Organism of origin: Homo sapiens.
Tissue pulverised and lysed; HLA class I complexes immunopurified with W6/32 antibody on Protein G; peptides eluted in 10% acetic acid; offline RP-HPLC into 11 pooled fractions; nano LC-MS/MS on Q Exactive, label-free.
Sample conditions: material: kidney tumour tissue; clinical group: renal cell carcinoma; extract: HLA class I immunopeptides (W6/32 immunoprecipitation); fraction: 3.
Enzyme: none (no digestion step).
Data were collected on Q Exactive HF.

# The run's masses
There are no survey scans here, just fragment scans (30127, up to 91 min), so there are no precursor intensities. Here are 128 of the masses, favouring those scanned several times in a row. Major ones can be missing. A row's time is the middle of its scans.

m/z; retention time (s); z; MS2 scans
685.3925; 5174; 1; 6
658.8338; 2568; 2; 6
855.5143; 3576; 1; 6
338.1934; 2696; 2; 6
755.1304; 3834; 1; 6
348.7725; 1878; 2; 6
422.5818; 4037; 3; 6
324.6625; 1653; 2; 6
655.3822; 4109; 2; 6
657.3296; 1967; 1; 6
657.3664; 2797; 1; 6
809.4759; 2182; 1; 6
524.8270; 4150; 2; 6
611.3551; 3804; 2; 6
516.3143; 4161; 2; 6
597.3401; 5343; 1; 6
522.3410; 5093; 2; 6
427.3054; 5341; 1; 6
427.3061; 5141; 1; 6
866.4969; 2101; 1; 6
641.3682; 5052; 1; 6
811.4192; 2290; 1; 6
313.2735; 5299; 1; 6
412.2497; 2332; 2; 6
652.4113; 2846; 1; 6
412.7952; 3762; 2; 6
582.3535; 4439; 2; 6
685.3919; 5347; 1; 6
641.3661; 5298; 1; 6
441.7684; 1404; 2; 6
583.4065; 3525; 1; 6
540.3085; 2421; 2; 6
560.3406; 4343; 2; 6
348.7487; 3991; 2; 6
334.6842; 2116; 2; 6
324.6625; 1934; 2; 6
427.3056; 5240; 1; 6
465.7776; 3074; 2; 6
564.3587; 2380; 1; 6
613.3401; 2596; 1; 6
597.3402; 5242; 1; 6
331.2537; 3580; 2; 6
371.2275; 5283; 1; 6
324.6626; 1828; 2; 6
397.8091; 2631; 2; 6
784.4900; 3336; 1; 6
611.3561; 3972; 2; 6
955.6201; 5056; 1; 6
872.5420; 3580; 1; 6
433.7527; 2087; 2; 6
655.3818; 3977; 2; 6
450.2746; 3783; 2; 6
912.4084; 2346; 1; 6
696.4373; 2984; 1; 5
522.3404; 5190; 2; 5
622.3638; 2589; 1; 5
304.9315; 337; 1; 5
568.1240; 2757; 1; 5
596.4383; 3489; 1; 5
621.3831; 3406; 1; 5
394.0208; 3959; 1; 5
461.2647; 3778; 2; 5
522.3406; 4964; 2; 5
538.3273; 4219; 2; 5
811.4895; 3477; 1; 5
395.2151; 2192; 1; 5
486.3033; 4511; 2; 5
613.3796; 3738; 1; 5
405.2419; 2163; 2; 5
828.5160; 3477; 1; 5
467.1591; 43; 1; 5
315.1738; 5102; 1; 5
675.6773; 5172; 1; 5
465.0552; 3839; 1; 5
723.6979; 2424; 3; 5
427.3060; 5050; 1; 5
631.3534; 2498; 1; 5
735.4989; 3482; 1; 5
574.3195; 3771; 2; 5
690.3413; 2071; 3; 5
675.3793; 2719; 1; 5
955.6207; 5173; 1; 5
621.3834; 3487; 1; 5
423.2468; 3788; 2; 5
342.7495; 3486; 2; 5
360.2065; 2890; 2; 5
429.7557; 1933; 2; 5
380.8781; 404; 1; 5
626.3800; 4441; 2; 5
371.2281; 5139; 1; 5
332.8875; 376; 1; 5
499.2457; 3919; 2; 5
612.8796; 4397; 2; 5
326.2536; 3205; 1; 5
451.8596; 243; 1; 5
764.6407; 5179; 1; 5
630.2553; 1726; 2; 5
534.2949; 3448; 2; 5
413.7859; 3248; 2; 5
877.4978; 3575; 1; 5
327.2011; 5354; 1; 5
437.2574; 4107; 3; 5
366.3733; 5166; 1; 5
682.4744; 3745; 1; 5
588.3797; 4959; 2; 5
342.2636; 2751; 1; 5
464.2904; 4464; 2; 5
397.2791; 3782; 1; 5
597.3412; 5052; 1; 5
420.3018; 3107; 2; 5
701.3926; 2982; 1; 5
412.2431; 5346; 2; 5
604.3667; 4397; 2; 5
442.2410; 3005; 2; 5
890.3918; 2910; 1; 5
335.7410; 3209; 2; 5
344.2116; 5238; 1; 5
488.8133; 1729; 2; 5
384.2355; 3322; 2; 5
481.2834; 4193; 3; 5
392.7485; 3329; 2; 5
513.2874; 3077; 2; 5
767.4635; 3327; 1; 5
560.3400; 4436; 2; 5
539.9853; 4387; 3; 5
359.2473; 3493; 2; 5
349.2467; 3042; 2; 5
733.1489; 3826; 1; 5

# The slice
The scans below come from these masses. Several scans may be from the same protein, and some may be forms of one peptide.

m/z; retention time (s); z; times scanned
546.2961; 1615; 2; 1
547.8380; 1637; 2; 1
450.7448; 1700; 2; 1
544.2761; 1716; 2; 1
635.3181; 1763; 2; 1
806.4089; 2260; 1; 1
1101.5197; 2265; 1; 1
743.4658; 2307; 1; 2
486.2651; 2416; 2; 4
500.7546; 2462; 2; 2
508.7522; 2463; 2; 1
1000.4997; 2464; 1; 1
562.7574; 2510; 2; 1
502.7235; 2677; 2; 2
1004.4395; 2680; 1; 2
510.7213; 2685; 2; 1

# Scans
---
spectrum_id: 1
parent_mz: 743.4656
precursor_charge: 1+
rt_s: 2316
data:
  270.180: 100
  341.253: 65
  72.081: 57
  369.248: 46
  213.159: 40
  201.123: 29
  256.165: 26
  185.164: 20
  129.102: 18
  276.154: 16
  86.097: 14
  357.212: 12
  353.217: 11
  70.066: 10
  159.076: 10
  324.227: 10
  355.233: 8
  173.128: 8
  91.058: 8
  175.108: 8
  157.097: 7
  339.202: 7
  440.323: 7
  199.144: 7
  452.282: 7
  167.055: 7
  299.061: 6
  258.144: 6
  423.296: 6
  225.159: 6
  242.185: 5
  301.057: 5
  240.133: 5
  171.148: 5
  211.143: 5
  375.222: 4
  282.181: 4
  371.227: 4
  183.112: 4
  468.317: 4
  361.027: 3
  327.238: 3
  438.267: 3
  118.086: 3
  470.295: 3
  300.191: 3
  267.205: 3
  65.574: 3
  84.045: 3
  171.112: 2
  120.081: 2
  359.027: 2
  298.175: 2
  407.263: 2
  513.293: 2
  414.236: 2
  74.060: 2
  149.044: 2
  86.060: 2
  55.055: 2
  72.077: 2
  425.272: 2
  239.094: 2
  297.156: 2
Fragment annotation:
m/z 118.086: y1 +V
m/z 175.108: y2 +G
m/z 276.154: y3 +T
m/z 375.222: y4 +V
m/z 213.159: b2 +VL
m/z 270.180: b3 +G
m/z 369.248: b4 +V
m/z 468.317: b5 +V
m/z 157.097: y2-H2O
m/z 258.144: y3-H2O
m/z 357.212: y4-H2O
m/z 185.164: a2
m/z 242.185: a3
m/z 341.253: a4
m/z 440.323: a5
m/z 159.076: internal TG
m/z 171.112: internal LG
m/z 171.148: internal VV-CO
m/z 173.128: internal VT-CO
m/z 183.112: internal VT-H2O
m/z 199.144: internal VV
m/z 201.123: internal VT
m/z 256.165: internal GVV
m/z 282.181: internal VVT-H2O
m/z 300.191: internal VVT
m/z 72.081: imm. V
m/z 74.060: imm. T
m/z 86.097: imm. L/I
Candidate sequences:
- VLGVVTGV (70%)
- VGIVVGTV (20%)
Different peptides fit this precursor.
From: Adenylyltransferase and sulfurtransferase MOCS3 (MOCS3, O95396), if the peptide is right

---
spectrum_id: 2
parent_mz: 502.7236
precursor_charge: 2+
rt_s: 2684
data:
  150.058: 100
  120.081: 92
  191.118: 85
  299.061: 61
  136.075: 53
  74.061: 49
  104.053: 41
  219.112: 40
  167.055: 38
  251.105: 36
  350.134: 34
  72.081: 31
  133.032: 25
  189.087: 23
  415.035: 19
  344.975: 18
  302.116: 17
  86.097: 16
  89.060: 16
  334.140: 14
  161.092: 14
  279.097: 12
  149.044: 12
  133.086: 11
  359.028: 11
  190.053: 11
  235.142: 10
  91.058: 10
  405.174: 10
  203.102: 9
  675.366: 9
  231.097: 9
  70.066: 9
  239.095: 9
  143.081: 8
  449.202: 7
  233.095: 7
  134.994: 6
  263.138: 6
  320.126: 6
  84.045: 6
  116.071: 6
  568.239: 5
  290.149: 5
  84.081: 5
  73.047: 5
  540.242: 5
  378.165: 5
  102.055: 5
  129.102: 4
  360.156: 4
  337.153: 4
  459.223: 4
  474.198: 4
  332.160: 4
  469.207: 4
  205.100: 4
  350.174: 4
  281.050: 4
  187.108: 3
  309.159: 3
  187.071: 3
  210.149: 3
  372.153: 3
Fragment annotation:
m/z 150.058: y1 +M
m/z 251.105: y2 +T
m/z 219.112: b2 +AF
m/z 290.149: b3 +A
m/z 405.174: b4 +D
m/z 568.239: b5 +Y
m/z 233.095: y2-H2O
m/z 320.126: y3-H2O
m/z 191.118: a2
m/z 540.242: a5
m/z 161.092: internal ST-CO
m/z 187.071: internal AD
m/z 187.108: internal VS
m/z 189.087: internal ST
m/z 235.142: internal YV-CO
m/z 263.138: internal YV
m/z 279.097: internal DY
m/z 334.140: internal FAD
m/z 350.134: internal ADY
m/z 378.165: internal DYV
m/z 449.202: internal ADYV
m/z 72.081: imm. V
m/z 74.061: imm. T
m/z 104.053: imm. M
m/z 120.081: imm. F
m/z 136.075: imm. Y
Candidate sequences:
- AFADYVSTM (99%)
From: Leucine-rich repeat-containing protein 41 (LRRC41, Q15345)

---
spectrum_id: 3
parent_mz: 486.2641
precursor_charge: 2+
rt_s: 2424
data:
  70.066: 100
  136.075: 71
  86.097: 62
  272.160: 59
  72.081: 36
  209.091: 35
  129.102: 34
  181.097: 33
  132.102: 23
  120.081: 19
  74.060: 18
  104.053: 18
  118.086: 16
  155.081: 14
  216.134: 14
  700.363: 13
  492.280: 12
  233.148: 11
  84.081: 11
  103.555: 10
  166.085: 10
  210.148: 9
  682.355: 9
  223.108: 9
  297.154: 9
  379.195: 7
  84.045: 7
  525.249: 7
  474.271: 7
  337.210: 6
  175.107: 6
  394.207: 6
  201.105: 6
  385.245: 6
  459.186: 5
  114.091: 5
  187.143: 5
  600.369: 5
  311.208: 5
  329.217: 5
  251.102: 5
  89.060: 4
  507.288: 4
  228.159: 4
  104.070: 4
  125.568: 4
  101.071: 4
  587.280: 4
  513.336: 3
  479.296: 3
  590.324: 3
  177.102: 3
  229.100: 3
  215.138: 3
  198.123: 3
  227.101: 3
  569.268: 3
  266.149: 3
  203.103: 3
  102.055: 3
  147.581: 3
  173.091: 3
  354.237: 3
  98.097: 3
Fragment annotation:
m/z 118.086: y1 +V
m/z 175.107: y2 +G
m/z 272.160: y3 +P
m/z 385.245: y4 +L
m/z 513.336: y5 +K
m/z 600.369: y6 +S
m/z 209.091: b2 +[Gln->pyro-Glu]-QP
m/z 459.186: b4 +YS
m/z 587.280: b5 +K
m/z 700.363: b6 +L
m/z 569.268: b5-H2O
m/z 682.355: b6-H2O
m/z 84.045: a1
m/z 181.097: a2
m/z 155.081: internal PG
m/z 198.123: internal SK-H2O
m/z 216.134: internal SK
m/z 223.108: internal YS-CO
m/z 251.102: internal YS
m/z 311.208: internal SKL-H2O
m/z 329.217: internal SKL
m/z 379.195: internal YSK
m/z 492.280: internal YSKL
m/z 70.066: imm. P
m/z 72.081: imm. V
m/z 84.081: imm. K-NH3
m/z 86.097: imm. L/I
m/z 101.071: imm. Q
m/z 136.075: imm. Y
Candidate sequences:
- [Gln->pyro-Glu]-QPYSKLPGV (99%)
From: Ceramide glucosyltransferase (UGCG, Q16739)

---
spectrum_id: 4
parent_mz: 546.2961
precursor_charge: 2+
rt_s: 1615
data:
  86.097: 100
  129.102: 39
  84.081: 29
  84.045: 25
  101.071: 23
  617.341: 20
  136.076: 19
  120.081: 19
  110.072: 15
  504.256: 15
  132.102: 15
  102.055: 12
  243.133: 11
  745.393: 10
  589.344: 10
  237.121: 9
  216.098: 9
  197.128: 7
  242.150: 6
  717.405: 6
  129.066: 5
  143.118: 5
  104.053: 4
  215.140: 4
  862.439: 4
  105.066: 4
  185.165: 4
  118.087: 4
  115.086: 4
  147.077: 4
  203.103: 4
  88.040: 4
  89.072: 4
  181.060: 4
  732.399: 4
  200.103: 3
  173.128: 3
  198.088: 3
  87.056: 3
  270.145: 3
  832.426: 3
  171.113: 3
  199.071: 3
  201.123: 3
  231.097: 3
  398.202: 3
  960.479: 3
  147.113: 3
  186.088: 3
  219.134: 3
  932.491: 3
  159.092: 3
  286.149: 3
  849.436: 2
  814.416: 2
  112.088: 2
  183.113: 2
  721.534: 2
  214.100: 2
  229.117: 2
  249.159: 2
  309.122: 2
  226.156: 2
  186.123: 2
Fragment annotation:
m/z 132.102: y1 +I
m/z 286.149: b2 +RE
m/z 504.256: b4 +FA
m/z 617.341: b5 +I
m/z 745.393: b6 +Q
m/z 832.426: b7 +S
m/z 960.479: b8 +Q
m/z 242.150: y2-H2O
m/z 243.133: y2-NH3
m/z 814.416: b7-H2O
m/z 589.344: a5
m/z 717.405: a6
m/z 932.491: a8
m/z 84.045: imm. E-H2O
m/z 86.097: imm. L/I
m/z 101.071: imm. Q
m/z 102.055: imm. E
m/z 112.088: imm. R-NH3
m/z 120.081: imm. F
Candidate sequences:
- REFAIQSQI (99%)
From: FERM domain-containing protein 4A (FRMD4A, Q9P2Q2)

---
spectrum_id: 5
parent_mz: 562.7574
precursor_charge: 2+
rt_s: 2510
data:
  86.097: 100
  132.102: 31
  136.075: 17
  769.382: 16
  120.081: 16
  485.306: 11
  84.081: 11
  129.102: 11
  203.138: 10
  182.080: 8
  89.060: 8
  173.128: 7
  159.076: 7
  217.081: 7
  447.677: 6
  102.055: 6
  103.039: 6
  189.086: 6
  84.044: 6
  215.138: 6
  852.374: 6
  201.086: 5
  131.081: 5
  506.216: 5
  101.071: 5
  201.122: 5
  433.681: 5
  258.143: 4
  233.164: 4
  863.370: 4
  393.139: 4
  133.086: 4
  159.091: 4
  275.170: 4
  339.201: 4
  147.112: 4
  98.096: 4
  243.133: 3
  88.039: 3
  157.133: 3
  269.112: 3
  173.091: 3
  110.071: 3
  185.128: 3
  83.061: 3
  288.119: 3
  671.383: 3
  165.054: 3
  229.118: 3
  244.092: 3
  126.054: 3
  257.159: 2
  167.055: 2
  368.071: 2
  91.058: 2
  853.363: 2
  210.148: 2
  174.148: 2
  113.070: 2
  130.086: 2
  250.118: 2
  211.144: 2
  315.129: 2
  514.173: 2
Fragment annotation:
m/z 132.102: y1 +L
m/z 203.138: y2 +A
m/z 217.081: b2 +SE
m/z 288.119: b3 +A
m/z 185.128: y2-H2O
m/z 514.173: b5-NH3
m/z 189.086: a2
m/z 315.129: internal AEN
m/z 393.139: internal NYD
m/z 84.044: imm. E-H2O
m/z 86.097: imm. L/I
m/z 88.039: imm. D
m/z 102.055: imm. E
m/z 136.075: imm. Y
Candidate sequences:
- SEAENYDLAL (90%)
From: Serine/threonine-protein phosphatase 4 regulatory subunit 3B (PPP4R3B, Q5MIZ7) (or a close relative)

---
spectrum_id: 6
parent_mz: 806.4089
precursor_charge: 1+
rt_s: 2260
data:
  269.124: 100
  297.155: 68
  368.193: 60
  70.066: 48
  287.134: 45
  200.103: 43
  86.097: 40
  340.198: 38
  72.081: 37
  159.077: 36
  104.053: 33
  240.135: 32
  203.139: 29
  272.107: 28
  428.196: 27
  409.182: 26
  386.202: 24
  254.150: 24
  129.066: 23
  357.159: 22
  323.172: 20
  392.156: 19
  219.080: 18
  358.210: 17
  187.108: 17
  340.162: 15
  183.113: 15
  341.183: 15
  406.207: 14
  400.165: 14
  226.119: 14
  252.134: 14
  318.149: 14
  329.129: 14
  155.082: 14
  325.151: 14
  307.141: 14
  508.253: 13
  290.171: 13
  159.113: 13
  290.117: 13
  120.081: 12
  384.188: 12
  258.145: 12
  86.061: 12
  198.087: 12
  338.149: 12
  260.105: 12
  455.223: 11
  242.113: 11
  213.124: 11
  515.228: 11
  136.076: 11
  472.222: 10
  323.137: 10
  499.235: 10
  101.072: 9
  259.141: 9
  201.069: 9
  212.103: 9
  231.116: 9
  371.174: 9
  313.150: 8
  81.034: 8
Fragment annotation:
m/z 203.139: y2 +AL
m/z 290.171: y3 +S
m/z 129.066: b2 +GA
m/z 200.103: b3 +A
m/z 287.134: b4 +S
m/z 386.202: b5 +V
m/z 269.124: b4-H2O
m/z 368.193: b5-H2O
m/z 499.235: b6-H2O
m/z 101.072: a2
m/z 259.141: a4
m/z 358.210: a5
m/z 240.135: internal ASV-H2O
m/z 258.145: internal ASV
m/z 272.107: internal MSA-H2O
m/z 290.117: internal MSA
m/z 318.149: internal SVM
m/z 72.081: imm. V
m/z 86.097: imm. L/I
m/z 104.053: imm. M
Candidate sequences:
- GAASVMSAL (99%)
From: Phospholipase A and acyltransferase 3 (PLAAT3, P53816)

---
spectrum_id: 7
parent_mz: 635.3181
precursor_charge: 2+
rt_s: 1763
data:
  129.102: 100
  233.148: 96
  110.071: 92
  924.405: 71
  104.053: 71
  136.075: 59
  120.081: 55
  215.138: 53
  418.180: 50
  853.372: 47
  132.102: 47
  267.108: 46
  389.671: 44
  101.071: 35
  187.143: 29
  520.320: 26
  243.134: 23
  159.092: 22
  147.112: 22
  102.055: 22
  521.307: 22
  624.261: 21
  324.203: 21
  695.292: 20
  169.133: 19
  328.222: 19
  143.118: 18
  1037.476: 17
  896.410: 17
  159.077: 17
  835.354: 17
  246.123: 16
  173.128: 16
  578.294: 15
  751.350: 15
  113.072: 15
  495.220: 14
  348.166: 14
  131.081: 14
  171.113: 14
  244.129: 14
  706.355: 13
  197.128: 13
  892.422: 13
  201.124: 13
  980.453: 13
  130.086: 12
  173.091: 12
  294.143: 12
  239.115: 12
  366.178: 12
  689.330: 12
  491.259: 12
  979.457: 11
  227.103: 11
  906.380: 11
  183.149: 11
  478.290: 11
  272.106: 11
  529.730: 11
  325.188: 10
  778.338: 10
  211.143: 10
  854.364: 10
Fragment annotation:
m/z 132.102: y1 +L
m/z 233.148: y2 +T
m/z 267.108: b2 +HE
m/z 366.178: b3 +V
m/z 495.220: b4 +E
m/z 624.261: b5 +E
m/z 695.292: b6 +A
m/z 853.372: b8 +TG
m/z 924.405: b9 +A
m/z 1037.476: b10 +L
m/z 215.138: y2-H2O
m/z 328.222: y3-H2O
m/z 348.166: b3-H2O
m/z 778.338: b7-H2O
m/z 389.671: b7-H2O++
m/z 835.354: b8-H2O
m/z 418.180: b8-H2O++
m/z 906.380: b9-H2O
m/z 239.115: a2
m/z 896.410: a9
m/z 131.081: internal TG-CO
m/z 159.077: internal TG
m/z 173.091: internal AT
m/z 102.055: imm. E
m/z 110.071: imm. H
Candidate sequences:
- HEVEEATGALTL (99%)
From: Arf-GAP with coiled-coil, ANK repeat and PH domain-containing protein 3 (ACAP3, Q96P50)

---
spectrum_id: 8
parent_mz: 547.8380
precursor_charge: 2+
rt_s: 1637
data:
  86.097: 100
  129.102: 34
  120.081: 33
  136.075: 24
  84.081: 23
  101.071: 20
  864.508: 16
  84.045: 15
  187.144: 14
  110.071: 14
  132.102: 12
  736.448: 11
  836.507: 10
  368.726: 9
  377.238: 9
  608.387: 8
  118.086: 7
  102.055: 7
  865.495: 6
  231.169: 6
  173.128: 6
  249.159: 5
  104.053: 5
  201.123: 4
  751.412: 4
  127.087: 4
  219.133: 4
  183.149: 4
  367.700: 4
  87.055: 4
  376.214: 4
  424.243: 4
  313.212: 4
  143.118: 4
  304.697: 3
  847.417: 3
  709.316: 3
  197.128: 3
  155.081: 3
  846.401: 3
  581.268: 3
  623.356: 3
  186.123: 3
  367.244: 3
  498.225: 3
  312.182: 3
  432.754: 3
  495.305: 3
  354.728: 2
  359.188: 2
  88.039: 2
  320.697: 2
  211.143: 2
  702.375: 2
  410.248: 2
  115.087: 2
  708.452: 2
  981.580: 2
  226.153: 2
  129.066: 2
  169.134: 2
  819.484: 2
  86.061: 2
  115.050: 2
Fragment annotation:
m/z 118.086: y1 +V
m/z 231.169: y2 +I
m/z 981.580: y8
m/z 211.143: b2 +LP
m/z 367.244: b3 +R
m/z 608.387: b5 +IQ
m/z 304.697: b5++
m/z 736.448: b6 +Q
m/z 368.726: b6++
m/z 864.508: b7 +Q
m/z 432.754: b7++
m/z 424.243: b7-NH3++
m/z 183.149: a2
m/z 708.452: a6
m/z 836.507: a7
m/z 495.305: internal PRIQ
m/z 623.356: internal PRIQQ
m/z 84.045: imm. Q-NH3
m/z 86.097: imm. L/I
m/z 101.071: imm. Q
Candidate sequences:
- LPRIQQQIV (95%)
From: Importin-8 (IPO8, O15397)

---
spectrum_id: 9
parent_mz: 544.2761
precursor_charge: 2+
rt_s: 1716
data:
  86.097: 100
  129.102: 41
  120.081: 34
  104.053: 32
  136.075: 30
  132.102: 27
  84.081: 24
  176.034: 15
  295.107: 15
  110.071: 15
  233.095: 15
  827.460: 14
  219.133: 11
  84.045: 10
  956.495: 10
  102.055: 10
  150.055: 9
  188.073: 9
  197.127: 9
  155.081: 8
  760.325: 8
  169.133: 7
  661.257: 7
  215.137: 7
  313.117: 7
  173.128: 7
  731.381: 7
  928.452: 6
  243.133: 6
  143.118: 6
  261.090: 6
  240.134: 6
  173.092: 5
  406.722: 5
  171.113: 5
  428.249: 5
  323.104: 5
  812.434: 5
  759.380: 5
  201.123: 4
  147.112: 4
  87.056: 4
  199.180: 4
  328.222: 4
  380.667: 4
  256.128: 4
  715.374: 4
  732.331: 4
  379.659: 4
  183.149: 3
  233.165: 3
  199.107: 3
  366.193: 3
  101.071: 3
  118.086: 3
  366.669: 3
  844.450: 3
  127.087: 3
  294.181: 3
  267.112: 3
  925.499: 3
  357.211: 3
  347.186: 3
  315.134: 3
Fragment annotation:
m/z 132.102: y1 +I
m/z 328.222: y3 +PV
m/z 827.460: y7
m/z 956.495: y8 +E
m/z 261.090: b2 +ME
m/z 661.257: b5 +EDR
m/z 760.325: b6 +V
m/z 380.667: b6++
m/z 233.095: a2
m/z 732.331: a6
m/z 84.045: imm. E-H2O
m/z 86.097: imm. L/I
m/z 102.055: imm. E
m/z 104.053: imm. M
Candidate sequences:
- MEEDRVPVI (98%)
From: Repressor of RNA polymerase III transcription MAF1 homolog (MAF1, Q9H063)

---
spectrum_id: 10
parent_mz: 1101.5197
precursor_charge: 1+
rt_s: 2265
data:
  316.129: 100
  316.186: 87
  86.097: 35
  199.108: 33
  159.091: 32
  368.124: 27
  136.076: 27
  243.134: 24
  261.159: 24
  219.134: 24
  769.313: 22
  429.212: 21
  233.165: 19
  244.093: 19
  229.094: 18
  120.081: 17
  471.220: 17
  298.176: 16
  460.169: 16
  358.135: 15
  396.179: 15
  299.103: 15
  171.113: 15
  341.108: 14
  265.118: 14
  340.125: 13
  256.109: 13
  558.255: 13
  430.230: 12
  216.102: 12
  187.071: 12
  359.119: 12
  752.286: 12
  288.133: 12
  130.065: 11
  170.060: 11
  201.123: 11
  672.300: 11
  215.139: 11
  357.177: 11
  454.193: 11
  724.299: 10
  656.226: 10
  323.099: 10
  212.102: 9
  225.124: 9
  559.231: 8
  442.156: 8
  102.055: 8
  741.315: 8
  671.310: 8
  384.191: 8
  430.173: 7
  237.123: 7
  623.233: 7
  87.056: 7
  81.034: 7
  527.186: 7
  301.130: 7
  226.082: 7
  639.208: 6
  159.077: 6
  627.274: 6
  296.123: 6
Fragment annotation:
m/z 219.134: y2 +TV
m/z 316.186: y3 +P
m/z 430.230: y4 +N
m/z 316.129: b2 +WE
m/z 429.212: b3 +I
m/z 558.255: b4 +E
m/z 672.300: b5 +N
m/z 201.123: y2-H2O
m/z 298.176: y3-H2O
m/z 769.313: b6-NH3
m/z 288.133: a2
m/z 340.125: internal ENN-H2O
m/z 357.177: internal IEN
m/z 358.135: internal ENN
m/z 471.220: internal IENN
m/z 86.097: imm. L/I
m/z 87.056: imm. N
m/z 102.055: imm. E
m/z 159.091: imm. W
Candidate sequences:
- WEIENNPTV (99%)
From: Hepatoma-derived growth factor (HDGF, P51858) (or a close relative)

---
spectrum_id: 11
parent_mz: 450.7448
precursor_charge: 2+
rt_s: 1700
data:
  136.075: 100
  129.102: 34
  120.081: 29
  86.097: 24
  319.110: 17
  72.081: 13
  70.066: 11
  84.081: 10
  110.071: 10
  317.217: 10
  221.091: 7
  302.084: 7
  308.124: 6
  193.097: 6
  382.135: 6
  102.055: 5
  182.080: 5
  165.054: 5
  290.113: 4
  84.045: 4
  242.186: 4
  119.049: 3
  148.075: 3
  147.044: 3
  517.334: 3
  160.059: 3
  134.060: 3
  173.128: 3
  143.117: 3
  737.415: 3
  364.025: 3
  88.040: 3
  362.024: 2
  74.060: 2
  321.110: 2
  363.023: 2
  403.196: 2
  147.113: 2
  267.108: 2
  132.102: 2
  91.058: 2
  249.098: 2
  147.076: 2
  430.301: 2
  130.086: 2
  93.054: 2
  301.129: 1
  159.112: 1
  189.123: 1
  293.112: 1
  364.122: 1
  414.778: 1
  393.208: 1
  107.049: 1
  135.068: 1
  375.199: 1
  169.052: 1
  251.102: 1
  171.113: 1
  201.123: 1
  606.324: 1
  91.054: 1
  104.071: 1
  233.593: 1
Fragment annotation:
m/z 132.102: y1 +I
m/z 189.123: y2 +G
m/z 317.217: y3 +K
m/z 430.301: y4 +L
m/z 517.334: y5 +S
m/z 737.415: y7 +GY
m/z 221.091: b2 +YG
m/z 171.113: y2-H2O
m/z 193.097: a2
m/z 290.113: internal GYS-H2O
m/z 308.124: internal GYS
m/z 84.081: imm. K-NH3
m/z 86.097: imm. L/I
m/z 136.075: imm. Y
Candidate sequences:
- YGYSLKGI (99%)
From: Heterogeneous nuclear ribonucleoprotein U (HNRNPU, Q00839)

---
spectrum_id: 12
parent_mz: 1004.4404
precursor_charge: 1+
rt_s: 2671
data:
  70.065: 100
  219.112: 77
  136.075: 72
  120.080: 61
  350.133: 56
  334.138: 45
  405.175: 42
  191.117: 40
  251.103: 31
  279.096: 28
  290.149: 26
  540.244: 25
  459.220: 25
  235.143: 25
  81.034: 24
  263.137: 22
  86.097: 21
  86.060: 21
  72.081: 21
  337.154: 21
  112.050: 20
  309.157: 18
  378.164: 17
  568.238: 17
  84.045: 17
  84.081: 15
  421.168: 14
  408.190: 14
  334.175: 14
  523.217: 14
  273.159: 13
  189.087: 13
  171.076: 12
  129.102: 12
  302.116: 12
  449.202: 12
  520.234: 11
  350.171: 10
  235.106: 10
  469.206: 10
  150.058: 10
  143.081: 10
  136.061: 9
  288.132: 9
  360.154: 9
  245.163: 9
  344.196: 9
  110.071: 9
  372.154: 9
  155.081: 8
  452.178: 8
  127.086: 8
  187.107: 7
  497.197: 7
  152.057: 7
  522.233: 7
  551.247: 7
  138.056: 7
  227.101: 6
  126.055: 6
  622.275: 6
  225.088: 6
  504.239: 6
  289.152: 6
The same neutral mass as scan 2, in a different charge state and at about the same time. Recurring here: scan 2's b2, b3, b4, b5, y1 and y2.
Fragment annotation:
m/z 150.058: y1 +M
m/z 251.103: y2 +T
m/z 219.112: b2 +AF
m/z 290.149: b3 +A
m/z 405.175: b4 +D
m/z 568.238: b5 +Y
m/z 191.117: a2
m/z 540.244: a5
m/z 334.138: internal FAD
m/z 350.133: internal ADY
m/z 350.171: internal YVS
m/z 378.164: internal DYV
m/z 449.202: internal ADYV
m/z 72.081: imm. V
m/z 120.080: imm. F
m/z 136.075: imm. Y
Candidate sequences:
- AFADYVSTM (99%)
From: Leucine-rich repeat-containing protein 41 (LRRC41, Q15345)

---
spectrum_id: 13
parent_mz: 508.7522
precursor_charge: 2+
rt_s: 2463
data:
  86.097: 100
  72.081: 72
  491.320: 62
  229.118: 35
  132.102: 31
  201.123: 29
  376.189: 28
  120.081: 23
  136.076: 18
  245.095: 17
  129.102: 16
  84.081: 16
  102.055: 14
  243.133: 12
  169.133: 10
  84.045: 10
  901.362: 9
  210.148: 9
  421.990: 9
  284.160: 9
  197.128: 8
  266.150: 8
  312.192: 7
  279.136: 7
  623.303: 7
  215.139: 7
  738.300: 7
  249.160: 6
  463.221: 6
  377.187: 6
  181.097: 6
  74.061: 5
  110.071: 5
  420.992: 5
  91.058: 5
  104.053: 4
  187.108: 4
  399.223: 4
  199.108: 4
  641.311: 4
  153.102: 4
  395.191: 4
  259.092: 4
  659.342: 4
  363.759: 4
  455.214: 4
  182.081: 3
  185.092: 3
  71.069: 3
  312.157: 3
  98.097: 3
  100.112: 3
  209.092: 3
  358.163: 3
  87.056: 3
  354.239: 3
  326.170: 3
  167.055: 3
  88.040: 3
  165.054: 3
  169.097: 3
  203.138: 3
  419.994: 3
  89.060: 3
Fragment annotation:
m/z 132.102: y1 +L
m/z 279.136: y2 +M[Oxidation]
m/z 376.189: y3 +P
m/z 463.221: y4 +S
m/z 659.342: y6 +PV
m/z 229.118: b2 +VE
m/z 358.163: b3 +E
m/z 455.214: b4 +P
m/z 641.311: b6 +VS
m/z 215.139: y2-CH4SO
m/z 312.192: y3-CH4SO
m/z 399.223: y4-CH4SO
m/z 623.303: b6-H2O
m/z 201.123: a2
m/z 169.097: internal VS-H2O
m/z 169.133: internal PV-CO
m/z 185.092: internal SP
m/z 187.108: internal VS
m/z 197.128: internal PV
m/z 245.095: internal PM[Oxidation]
m/z 259.092: internal EE
m/z 266.150: internal PVS-H2O
m/z 284.160: internal PVS
m/z 326.170: internal EPV
m/z 72.081: imm. V
m/z 84.045: imm. E-H2O
m/z 86.097: imm. L/I
m/z 102.055: imm. E
m/z 104.053: imm. M
Candidate sequences:
- VEEPVSPM[Oxidation]L (99%)
From: RE1-silencing transcription factor (REST, Q13127)

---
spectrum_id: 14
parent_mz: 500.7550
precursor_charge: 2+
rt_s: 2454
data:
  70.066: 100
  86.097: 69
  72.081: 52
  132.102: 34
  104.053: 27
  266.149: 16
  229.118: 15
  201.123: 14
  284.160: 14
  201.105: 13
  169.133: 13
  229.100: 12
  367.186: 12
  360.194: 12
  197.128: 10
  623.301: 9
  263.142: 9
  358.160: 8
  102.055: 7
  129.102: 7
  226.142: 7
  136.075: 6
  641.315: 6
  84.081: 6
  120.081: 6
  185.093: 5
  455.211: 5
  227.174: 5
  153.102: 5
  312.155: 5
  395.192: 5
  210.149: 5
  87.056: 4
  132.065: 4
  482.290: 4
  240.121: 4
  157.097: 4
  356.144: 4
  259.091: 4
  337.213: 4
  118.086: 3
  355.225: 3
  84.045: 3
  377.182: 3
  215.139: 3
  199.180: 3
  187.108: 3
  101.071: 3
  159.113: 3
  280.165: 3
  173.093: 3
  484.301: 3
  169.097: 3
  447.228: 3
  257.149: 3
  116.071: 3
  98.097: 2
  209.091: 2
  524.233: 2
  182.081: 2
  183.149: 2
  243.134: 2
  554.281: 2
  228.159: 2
Compared with scan 13, this peptide measures about 15.99 Da lighter. The peaks in common include that scan's b2, b3, b4, b6 and y1. Shifted by that mass: scan 13's y2 to 263.142, y3 to 360.194, y4 to 447.228.
Fragment annotation:
m/z 132.102: y1 +L
m/z 263.142: y2 +M
m/z 360.194: y3 +P
m/z 447.228: y4 +S
m/z 229.118: b2 +VE
m/z 358.160: b3 +E
m/z 455.211: b4 +P
m/z 554.281: b5 +V
m/z 641.315: b6 +S
m/z 623.301: b6-H2O
m/z 201.123: a2
m/z 157.097: internal SP-CO
m/z 159.113: internal VS-CO
m/z 169.097: internal VS-H2O
m/z 169.133: internal PV-CO
m/z 185.093: internal SP
m/z 187.108: internal VS
m/z 197.128: internal PV
m/z 201.105: internal PM-CO
m/z 229.100: internal PM
m/z 259.091: internal EE
m/z 266.149: internal PVS-H2O
m/z 284.160: internal PVS
m/z 356.144: internal EEP
m/z 70.066: imm. P
m/z 72.081: imm. V
m/z 84.045: imm. E-H2O
m/z 86.097: imm. L/I
m/z 102.055: imm. E
m/z 104.053: imm. M
Candidate sequences:
- VEEPVSPML (99%)
From: RE1-silencing transcription factor (REST, Q13127)

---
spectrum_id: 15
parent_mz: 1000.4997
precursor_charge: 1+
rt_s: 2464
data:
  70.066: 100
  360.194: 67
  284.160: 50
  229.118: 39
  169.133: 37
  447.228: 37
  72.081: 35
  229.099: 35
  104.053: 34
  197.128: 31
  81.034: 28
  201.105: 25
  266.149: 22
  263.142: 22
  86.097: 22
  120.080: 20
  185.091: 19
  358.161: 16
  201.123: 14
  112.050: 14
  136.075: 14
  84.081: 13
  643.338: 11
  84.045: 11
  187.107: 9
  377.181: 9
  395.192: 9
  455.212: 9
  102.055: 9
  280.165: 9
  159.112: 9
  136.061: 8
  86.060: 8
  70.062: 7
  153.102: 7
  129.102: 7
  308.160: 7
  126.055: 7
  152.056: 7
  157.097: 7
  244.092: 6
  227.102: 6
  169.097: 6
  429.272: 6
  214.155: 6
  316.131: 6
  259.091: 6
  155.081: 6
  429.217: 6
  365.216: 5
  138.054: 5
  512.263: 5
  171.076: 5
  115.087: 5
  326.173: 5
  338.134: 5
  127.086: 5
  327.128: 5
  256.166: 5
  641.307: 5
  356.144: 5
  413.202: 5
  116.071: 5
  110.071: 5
The same neutral mass as scan 14, in a different charge state and at about the same time. The peaks in common include that scan's b2, b3, b4, b6, y2, y3 and y4.
Fragment annotation:
m/z 263.142: y2 +ML
m/z 360.194: y3 +P
m/z 447.228: y4 +S
m/z 643.338: y6 +PV
m/z 229.118: b2 +VE
m/z 358.161: b3 +E
m/z 455.212: b4 +P
m/z 641.307: b6 +VS
m/z 429.217: y4-H2O
m/z 201.123: a2
m/z 157.097: internal SP-CO
m/z 159.112: internal VS-CO
m/z 169.097: internal VS-H2O
m/z 169.133: internal PV-CO
m/z 185.091: internal SP
m/z 187.107: internal VS
m/z 197.128: internal PV
m/z 201.105: internal PM-CO
m/z 227.102: internal EP
m/z 229.099: internal PM
m/z 259.091: internal EE
m/z 266.149: internal PVS-H2O
m/z 284.160: internal PVS
m/z 308.160: internal EPV-H2O
m/z 316.131: internal SPM
m/z 326.173: internal EPV
m/z 338.134: internal EEP-H2O
m/z 356.144: internal EEP
m/z 413.202: internal EPVS
m/z 70.066: imm. P
m/z 72.081: imm. V
m/z 84.045: imm. E-H2O
m/z 86.097: imm. L/I
m/z 102.055: imm. E
m/z 104.053: imm. M
Candidate sequences:
- VEEPVSPML (99%)
From: RE1-silencing transcription factor (REST, Q13127)

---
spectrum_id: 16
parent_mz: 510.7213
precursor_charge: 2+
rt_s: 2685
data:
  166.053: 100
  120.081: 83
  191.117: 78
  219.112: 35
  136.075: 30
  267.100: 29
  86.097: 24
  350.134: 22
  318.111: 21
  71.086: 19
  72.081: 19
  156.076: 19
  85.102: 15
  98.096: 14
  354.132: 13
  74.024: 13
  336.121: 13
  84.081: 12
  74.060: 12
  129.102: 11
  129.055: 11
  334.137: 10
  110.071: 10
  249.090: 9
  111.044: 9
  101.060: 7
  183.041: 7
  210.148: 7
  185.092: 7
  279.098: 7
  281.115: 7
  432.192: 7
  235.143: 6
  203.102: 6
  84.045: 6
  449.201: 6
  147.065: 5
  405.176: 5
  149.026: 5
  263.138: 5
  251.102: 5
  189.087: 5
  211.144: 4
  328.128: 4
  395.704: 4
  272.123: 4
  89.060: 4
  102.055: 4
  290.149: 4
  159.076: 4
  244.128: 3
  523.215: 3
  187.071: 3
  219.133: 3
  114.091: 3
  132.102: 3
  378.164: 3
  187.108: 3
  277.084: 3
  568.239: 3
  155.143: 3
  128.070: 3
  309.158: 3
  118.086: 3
Against scan 12, this peptide measures about 15.99 Da heavier. Shared peaks include scan 12's b2, b3, b4 and b5. Moved by the same mass: scan 12's y1 to 166.053, y2 to 267.100.
Fragment annotation:
m/z 166.053: y1 +M[Oxidation]
m/z 267.100: y2 +T
m/z 354.132: y3 +S
m/z 219.112: b2 +AF
m/z 290.149: b3 +A
m/z 405.176: b4 +D
m/z 568.239: b5 +Y
m/z 102.055: y1-CH4SO
m/z 203.102: y2-CH4SO
m/z 249.090: y2-H2O
m/z 336.121: y3-H2O
m/z 191.117: a2
m/z 159.076: internal AD-CO
m/z 187.071: internal AD
m/z 187.108: internal VS
m/z 189.087: internal ST
m/z 235.143: internal YV-CO
m/z 251.102: internal DY-CO
m/z 263.138: internal YV
m/z 279.098: internal DY
m/z 334.137: internal FAD
m/z 350.134: internal ADY
m/z 378.164: internal DYV
m/z 449.201: internal ADYV
m/z 72.081: imm. V
m/z 74.060: imm. T
m/z 120.081: imm. F
m/z 136.075: imm. Y
Candidate sequences:
- AFADYVSTM[Oxidation] (99%)
From: Leucine-rich repeat-containing protein 41 (LRRC41, Q15345)

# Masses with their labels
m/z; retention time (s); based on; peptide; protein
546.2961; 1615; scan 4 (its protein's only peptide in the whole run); REFAIQSQI; FRMD4A (rests on one peptide)
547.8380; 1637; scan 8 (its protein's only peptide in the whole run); LPRIQQQIV; IPO8 (rests on one peptide)
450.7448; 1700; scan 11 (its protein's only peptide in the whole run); YGYSLKGI; HNRNPU (rests on one peptide)
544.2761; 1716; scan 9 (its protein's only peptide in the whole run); MEEDRVPVI; MAF1 (rests on one peptide)
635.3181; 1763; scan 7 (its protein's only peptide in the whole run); HEVEEATGALTL; ACAP3 (rests on one peptide)
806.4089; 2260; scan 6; GAASVMSAL; PLAAT3
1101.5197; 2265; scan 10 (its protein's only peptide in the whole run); WEIENNPTV; HDGF (or a close relative) (rests on one peptide)
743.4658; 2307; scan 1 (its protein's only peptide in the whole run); VLGVVTGV (uncertain); MOCS3, if the peptide is right (rests on one peptide)
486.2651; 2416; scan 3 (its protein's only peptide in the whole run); [Gln->pyro-Glu]-QPYSKLPGV; UGCG (rests on one peptide)
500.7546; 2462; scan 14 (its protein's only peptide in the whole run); VEEPVSPML; REST (rests on one peptide)
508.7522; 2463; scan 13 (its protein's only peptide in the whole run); VEEPVSPM[Oxidation]L; REST (rests on one peptide)
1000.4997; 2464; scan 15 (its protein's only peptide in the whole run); VEEPVSPML; REST (rests on one peptide)
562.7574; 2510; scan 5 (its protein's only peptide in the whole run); SEAENYDLAL; PPP4R3B (or a close relative) (rests on one peptide)
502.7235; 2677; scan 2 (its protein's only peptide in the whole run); AFADYVSTM; LRRC41 (rests on one peptide)
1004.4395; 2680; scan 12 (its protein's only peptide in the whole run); AFADYVSTM; LRRC41 (rests on one peptide)
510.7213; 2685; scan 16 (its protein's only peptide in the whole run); AFADYVSTM[Oxidation]; LRRC41 (rests on one peptide)